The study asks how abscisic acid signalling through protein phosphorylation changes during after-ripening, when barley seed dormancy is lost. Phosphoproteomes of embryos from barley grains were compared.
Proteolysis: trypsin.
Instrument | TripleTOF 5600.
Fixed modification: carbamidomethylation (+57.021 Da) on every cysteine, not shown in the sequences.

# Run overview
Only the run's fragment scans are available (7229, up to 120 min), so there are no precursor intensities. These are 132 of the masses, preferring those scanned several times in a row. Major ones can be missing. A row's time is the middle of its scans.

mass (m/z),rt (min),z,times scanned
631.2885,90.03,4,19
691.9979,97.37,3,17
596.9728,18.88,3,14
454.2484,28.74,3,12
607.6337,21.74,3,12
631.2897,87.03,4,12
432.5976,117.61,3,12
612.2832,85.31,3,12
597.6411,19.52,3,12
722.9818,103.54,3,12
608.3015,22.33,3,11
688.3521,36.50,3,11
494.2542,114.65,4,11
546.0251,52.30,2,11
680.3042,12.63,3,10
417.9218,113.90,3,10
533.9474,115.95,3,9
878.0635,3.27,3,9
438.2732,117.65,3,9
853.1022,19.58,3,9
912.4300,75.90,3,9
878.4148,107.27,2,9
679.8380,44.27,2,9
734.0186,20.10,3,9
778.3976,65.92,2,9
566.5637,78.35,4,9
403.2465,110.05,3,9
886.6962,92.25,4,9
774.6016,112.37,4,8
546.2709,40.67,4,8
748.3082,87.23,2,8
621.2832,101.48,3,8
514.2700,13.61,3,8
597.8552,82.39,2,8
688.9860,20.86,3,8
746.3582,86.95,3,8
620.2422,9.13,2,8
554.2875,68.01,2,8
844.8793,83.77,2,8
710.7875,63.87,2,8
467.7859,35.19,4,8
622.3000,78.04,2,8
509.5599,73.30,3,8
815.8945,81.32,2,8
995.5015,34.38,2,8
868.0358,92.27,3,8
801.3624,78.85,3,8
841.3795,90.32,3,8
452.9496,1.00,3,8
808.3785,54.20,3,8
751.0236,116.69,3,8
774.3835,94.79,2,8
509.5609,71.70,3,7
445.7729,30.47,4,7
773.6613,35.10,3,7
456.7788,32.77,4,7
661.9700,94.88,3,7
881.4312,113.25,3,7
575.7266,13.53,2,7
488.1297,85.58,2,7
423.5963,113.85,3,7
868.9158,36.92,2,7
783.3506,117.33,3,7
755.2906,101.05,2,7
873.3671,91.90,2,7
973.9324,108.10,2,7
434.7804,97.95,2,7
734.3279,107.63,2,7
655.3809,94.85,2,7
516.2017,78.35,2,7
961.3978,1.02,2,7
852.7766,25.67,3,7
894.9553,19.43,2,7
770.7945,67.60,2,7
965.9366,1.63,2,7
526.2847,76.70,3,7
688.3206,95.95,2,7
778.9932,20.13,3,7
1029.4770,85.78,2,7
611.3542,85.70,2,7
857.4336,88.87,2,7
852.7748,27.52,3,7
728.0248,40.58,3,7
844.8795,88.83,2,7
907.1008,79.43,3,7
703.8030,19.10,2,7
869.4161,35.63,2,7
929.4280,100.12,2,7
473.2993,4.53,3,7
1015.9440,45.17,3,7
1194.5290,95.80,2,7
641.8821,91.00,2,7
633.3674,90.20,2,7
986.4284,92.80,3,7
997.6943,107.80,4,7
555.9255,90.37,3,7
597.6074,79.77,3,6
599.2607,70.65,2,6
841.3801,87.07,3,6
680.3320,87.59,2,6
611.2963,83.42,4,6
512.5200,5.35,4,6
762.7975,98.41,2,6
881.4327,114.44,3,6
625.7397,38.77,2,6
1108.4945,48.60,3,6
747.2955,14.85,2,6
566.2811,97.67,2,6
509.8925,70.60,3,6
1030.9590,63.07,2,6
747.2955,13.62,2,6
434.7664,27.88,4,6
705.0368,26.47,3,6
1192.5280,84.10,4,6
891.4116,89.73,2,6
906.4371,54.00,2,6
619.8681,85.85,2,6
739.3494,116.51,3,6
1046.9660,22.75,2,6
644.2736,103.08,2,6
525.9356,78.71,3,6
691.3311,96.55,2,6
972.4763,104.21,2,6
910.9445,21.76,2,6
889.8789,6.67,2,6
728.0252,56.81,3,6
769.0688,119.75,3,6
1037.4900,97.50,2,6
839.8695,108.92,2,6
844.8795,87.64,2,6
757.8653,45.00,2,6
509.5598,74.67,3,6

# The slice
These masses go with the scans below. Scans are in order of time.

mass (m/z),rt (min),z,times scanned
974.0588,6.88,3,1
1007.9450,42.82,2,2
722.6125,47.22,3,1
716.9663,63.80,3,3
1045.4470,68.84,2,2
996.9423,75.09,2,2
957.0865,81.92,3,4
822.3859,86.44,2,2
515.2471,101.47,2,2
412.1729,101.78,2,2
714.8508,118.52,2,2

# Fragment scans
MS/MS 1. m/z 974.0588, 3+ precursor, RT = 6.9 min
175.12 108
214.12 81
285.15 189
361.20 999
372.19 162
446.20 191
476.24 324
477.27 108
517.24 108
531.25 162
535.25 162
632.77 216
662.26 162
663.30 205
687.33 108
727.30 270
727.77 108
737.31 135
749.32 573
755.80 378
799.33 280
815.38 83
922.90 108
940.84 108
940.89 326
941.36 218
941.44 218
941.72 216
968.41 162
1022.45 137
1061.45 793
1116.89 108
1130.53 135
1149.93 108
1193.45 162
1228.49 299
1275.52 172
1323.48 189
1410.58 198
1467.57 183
Potential peptides:
  AAAASYSDDTSGPESGPQS[+79.9663]PSQSGEDWR (85%)
Annotated peaks: b3 214.12; b4 285.15; y2 361.20; b5 372.19; b6-H2O 517.24; b6 535.25; y12^2 727.30; b8 737.31; y6 749.32; y13^2 755.80; y14^2 799.33; y17^2 940.89; y9 1061.45; y21^2 1149.93; y22^2 1193.45; b15 1410.58; b16 1467.57

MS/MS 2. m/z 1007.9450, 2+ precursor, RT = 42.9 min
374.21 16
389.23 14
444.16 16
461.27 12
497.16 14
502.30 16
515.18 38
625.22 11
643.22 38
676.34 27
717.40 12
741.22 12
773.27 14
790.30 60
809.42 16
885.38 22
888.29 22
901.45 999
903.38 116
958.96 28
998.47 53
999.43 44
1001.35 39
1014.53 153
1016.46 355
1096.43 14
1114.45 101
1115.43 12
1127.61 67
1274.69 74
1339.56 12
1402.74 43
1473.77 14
Potential peptides:
  S[+79.9663]DDSGAQFLIPQSQSGAAR (80%)
  SDDS[+79.9663]GAQFLIPQSQSGAAR (10%)
The doubt is over which residue is modified.
Annotated peaks (first sequence): b6-H3PO4 515.18; b7-H3PO4 643.22; y7 676.34; b7 741.22; b8-H3PO4 790.30; y16^2 809.42; b8 888.29; y9 901.45; b9-H3PO4 903.38; precursor-H3PO4^2 958.96; precursor-NH3^2 999.43; b9 1001.35; y10 1014.53; b10-H3PO4 1016.46; b10-H2O 1096.43; b10 1114.45; y11 1127.61; y12 1274.69; b12 1339.56; y13 1402.74; y14 1473.77

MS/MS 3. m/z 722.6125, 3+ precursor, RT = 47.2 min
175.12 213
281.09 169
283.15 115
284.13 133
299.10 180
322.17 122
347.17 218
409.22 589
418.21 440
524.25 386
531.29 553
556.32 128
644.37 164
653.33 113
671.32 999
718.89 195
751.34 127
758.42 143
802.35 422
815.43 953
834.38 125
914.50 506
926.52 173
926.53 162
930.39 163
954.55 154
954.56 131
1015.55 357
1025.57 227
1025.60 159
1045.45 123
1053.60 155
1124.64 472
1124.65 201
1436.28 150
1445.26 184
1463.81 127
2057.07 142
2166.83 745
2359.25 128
Potential peptides:
  GDGS[+79.9663]PSRDGPDDQMFDSFR (85%)
Annotated peaks: y1 175.12; b4-H3PO4 299.10; y3 409.22; y4 524.25; y5 671.32; y6 802.35; y8 1045.45

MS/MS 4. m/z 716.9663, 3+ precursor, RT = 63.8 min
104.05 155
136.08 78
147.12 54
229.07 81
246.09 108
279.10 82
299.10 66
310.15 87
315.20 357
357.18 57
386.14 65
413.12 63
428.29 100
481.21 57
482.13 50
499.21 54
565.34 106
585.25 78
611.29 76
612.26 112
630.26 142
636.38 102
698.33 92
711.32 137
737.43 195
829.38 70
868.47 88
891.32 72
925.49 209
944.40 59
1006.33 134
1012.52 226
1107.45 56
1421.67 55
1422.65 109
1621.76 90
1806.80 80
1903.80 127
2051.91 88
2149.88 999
Potential peptides:
  MNS[+79.9663]DSIYDMSGMTAHLPAK (60%)
  MNSDS[+79.9663]IYDMSGMTAHLPAK (35%)
The doubt is over which residue is modified.
Annotated peaks (first sequence): Imm-M 104.05; Imm-Y 136.08; y1 147.12; b2 246.09; int(YD) 279.10; int(TAH) 310.15; y3 315.20; y4 428.29; y5 565.34; b6-H3PO4 630.26; y6 636.38; y13^2 711.32; y7 737.43; y8 868.47; y9 925.49; b8 1006.33; y10 1012.52; y13 1421.67; y15 1621.76; y17 1903.80

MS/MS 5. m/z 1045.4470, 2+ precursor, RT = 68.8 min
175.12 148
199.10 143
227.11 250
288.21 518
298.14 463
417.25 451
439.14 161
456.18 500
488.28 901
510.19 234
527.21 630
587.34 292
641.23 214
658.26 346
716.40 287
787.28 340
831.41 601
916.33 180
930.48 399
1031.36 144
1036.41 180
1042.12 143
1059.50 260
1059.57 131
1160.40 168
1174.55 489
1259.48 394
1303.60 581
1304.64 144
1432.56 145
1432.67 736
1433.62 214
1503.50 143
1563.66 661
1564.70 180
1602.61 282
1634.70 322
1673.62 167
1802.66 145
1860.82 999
Potential peptides:
  DNPEAMEEDEVDEVAEIR (99%)
Annotated peaks: y1 175.12; int(PEA) 298.14; y3 417.25; b4-NH3 439.14; b4 456.18; y4 488.28; b5-NH3 510.19; b5 527.21; y5 587.34; b6-NH3 641.23; b6 658.26; y6 716.40; b7 787.28; y7 831.41; b8 916.33; y8 930.48; b9 1031.36; b10 1160.40; y10 1174.55; b11 1259.48; y11 1303.60; y12 1432.67; y13 1563.66; b14 1602.61; y14 1634.70; b15 1673.62; b16 1802.66; y16 1860.82

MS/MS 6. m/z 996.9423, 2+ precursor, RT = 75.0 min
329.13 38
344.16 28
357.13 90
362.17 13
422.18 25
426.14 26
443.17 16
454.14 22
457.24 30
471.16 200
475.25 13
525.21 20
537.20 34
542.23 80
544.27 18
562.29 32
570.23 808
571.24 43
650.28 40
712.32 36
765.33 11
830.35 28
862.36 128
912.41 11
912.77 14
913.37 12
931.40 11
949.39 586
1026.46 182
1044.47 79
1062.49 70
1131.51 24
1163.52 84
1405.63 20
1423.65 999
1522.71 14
Potential peptides: unassigned

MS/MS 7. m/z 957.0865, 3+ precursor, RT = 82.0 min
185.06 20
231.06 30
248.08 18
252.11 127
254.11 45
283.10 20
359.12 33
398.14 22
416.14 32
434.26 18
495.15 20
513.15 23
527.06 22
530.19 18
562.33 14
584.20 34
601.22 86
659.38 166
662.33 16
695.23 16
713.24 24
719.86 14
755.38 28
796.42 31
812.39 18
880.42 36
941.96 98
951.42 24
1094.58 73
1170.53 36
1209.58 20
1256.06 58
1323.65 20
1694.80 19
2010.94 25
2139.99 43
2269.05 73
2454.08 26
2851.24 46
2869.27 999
Potential peptides:
  DDQGNAEEQSTANADNN[+0.9840]GQIHPGASTVK (85%)
  DDQGNAEEQSTANADN[+0.9840]NGQIHPGASTVK (10%)
The doubt is over which residue is modified.
Annotated peaks (first sequence): b2 231.06; b3 359.12; b4 416.14; y4 434.26; b5-NH3 513.15; b5 530.19; y6 562.33; b6-NH3 584.20; b6 601.22; y7 659.38; y13^2 662.33; b7-NH3 713.24; y14^2 719.86; y15^2 755.38; y8 796.42; y16^2 812.39; y19^2 941.96; precursor-NH3^3 951.42; y11 1094.58; y23^2 1170.53; y25^2 1256.06; y13 1323.65; y17 1694.80; y20 2010.94; y21 2139.99; y22 2269.05; y24 2454.08; precursor 2869.27

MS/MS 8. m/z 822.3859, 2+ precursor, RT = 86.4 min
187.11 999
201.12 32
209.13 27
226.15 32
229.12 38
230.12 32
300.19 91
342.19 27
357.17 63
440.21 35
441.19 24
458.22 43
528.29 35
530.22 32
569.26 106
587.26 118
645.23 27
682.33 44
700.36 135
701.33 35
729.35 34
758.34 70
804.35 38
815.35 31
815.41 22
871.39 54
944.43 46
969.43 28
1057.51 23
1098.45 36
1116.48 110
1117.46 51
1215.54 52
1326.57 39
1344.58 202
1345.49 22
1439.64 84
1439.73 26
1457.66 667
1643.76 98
Potential peptides:
  VSLDGDFLQET[+79.9663]LAR (55%)
Annotated peaks: b2 187.11; int(SL) 201.12; int(LD) 229.12; b3 300.19; b6-H2O 569.26; b6 587.26; y12^2 729.35; y8 1057.51; y11-H2O 1326.57; y11 1344.58; y12-H2O 1439.64; y12 1457.66; precursor 1643.76

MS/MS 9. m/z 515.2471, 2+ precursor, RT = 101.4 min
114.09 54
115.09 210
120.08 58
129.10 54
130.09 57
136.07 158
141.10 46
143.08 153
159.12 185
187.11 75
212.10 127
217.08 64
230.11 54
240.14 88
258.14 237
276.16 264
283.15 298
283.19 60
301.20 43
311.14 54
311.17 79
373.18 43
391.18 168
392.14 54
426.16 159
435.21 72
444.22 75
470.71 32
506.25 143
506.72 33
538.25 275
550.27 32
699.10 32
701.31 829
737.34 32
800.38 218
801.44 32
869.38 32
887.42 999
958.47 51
Potential peptides:
  AASVYFDEK (99%)
Annotated peaks: a2 115.09; Imm-F 120.08; y1-NH3 130.09; Imm-Y 136.07; b2 143.08; b3-H2O 212.10; b3 230.11; y2-H2O 258.14; y2 276.16; int(YF) 311.14; b4-H2O 311.17; y3 391.18; int(YFD) 426.16; y7-H2O^2 435.21; y7^2 444.22; precursor-H2O^2 506.25; y4 538.25; y5 701.31; y6 800.38; y7 887.42; y8 958.47

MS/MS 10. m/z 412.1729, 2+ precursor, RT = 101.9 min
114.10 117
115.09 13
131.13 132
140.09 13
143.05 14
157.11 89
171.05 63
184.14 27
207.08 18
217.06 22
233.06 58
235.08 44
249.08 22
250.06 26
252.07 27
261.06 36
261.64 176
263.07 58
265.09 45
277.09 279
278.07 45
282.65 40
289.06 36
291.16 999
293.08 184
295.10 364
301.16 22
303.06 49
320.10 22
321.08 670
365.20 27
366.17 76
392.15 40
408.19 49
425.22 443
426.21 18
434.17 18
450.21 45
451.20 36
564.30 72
Potential peptides: unidentified

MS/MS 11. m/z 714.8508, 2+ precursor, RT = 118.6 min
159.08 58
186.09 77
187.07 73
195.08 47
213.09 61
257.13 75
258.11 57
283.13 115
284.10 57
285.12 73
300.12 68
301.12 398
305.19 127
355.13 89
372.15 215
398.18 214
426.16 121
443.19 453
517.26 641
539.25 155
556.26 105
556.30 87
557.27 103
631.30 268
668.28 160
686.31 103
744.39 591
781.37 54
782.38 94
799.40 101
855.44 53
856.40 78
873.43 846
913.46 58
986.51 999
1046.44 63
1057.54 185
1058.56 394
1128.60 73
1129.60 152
Potential peptides:
  DANAALEINPDSAK (99%)
Annotated peaks: int(AN) 186.09; b2 187.07; int(PD) 213.09; int(PDS) 300.12; b3 301.12; y3 305.19; b4 372.15; b5-NH3 426.16; b5 443.19; y5 517.26; b6-NH3 539.25; y6 631.30; b7-NH3 668.28; y7 744.39; b8-NH3 781.37; y8-NH3 856.40; y8 873.43; y9 986.51; y10 1057.54; y11 1128.60

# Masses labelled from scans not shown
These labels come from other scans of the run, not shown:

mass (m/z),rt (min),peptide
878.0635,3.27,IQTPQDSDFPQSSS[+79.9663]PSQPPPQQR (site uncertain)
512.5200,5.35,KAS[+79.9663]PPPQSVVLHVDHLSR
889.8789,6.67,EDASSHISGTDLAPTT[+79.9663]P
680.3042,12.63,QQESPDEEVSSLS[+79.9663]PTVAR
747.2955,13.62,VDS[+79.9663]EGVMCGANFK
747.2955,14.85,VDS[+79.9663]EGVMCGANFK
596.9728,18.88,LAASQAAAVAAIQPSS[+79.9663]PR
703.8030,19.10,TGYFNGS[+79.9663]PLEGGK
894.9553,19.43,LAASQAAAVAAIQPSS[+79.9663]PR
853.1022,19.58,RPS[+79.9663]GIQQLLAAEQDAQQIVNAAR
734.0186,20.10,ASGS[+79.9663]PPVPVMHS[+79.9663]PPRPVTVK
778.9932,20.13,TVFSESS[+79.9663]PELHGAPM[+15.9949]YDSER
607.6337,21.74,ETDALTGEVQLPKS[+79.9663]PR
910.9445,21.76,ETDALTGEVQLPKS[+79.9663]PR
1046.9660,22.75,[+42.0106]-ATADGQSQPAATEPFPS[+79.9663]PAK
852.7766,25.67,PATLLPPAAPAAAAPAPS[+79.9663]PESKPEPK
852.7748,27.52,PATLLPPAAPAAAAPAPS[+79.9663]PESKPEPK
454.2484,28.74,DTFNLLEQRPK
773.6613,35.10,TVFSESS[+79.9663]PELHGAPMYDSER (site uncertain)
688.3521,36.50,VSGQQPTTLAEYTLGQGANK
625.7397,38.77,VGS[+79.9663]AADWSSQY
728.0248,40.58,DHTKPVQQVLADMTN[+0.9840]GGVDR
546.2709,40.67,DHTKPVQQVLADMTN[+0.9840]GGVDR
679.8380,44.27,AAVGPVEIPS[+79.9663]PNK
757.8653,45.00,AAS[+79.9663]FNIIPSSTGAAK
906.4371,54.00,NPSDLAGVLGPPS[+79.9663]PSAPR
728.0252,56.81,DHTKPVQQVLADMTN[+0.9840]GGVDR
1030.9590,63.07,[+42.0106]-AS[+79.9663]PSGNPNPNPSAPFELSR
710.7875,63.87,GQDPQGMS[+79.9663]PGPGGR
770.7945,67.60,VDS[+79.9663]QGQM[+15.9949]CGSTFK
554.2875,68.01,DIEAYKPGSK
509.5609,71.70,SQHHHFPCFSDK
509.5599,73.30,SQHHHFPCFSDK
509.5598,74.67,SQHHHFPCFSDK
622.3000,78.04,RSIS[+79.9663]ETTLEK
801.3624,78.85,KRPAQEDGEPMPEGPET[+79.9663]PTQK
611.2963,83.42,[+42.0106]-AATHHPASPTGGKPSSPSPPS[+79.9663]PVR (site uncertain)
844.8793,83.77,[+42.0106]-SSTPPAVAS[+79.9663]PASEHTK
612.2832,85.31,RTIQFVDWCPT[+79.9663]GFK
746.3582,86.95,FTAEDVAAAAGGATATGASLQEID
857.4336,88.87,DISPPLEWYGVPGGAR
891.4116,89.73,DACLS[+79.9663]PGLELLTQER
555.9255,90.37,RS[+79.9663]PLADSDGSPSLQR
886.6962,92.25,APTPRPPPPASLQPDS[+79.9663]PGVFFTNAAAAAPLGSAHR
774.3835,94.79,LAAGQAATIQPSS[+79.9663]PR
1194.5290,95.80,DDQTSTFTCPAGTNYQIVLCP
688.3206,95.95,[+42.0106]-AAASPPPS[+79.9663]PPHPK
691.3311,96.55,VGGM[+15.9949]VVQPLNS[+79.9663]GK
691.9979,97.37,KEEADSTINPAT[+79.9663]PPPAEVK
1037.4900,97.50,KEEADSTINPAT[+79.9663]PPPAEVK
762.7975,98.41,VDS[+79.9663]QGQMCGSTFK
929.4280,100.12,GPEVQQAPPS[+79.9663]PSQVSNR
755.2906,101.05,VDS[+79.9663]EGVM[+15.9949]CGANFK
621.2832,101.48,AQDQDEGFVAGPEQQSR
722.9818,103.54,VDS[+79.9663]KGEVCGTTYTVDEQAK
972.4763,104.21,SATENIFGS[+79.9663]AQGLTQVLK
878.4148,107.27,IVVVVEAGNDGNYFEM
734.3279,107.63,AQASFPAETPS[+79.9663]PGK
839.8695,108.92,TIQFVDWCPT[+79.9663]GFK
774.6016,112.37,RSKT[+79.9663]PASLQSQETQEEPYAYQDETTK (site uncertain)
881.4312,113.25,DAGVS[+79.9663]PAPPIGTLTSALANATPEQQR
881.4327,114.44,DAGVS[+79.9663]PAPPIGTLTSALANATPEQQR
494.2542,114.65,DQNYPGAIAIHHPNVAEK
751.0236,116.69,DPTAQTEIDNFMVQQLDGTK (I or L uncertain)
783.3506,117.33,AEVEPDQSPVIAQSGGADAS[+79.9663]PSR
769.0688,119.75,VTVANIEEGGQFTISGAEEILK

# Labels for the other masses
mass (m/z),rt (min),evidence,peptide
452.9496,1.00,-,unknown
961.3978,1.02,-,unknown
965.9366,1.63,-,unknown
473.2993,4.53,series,"probably an ethoxylated polymer, in a series with steps of C2H4O"
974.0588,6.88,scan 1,AAAASYSDDTSGPESGPQS[+79.9663]PSQSGEDWR
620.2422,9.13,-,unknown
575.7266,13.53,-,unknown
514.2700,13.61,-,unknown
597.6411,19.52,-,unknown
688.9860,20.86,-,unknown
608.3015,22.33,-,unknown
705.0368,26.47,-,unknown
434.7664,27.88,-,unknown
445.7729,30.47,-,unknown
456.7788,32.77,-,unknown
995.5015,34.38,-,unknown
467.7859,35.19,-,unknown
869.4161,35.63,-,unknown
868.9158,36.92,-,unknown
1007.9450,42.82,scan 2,S[+79.9663]DDSGAQFLIPQSQSGAAR (site uncertain)
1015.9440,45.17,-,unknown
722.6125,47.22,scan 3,GDGS[+79.9663]PSRDGPDDQMFDSFR
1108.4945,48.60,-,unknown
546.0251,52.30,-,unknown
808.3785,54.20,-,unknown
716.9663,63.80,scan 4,MNS[+79.9663]DSIYDMSGMTAHLPAK (site uncertain)
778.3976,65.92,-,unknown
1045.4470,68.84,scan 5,DNPEAMEEDEVDEVAEIR
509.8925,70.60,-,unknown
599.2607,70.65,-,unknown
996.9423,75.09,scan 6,unknown
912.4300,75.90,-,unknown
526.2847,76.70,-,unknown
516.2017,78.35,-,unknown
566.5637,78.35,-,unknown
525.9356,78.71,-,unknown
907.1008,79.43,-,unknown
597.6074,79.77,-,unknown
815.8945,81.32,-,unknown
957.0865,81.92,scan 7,DDQGNAEEQSTANADNN[+0.9840]GQIHPGASTVK (site uncertain)
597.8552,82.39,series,"probably an ethoxylated polymer, in a series with steps of C2H4O"
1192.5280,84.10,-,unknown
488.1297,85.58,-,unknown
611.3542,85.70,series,"probably an ethoxylated polymer, in a series with steps of C2H4O"
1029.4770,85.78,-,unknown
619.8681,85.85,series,"probably an ethoxylated polymer, in a series with steps of C2H4O"
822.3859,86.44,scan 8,VSLDGDFLQET[+79.9663]LAR (uncertain)
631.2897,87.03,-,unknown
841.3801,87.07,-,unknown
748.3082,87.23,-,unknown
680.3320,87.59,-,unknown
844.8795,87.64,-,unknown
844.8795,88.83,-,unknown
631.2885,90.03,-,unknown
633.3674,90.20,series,"probably an ethoxylated polymer, in a series with steps of C2H4O"
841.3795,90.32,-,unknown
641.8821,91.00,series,"probably an ethoxylated polymer, in a series with steps of C2H4O"
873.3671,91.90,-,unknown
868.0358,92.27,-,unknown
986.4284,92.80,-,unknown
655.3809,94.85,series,"probably an ethoxylated polymer, in a series with steps of C2H4O"
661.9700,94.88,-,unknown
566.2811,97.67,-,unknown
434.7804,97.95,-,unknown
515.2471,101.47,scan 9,AASVYFDEK
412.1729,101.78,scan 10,unknown
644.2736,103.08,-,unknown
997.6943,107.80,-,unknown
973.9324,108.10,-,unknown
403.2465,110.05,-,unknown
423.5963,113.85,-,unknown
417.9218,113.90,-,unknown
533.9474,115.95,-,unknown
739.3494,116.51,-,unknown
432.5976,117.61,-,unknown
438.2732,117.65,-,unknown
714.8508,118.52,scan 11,DANAALEINPDSAK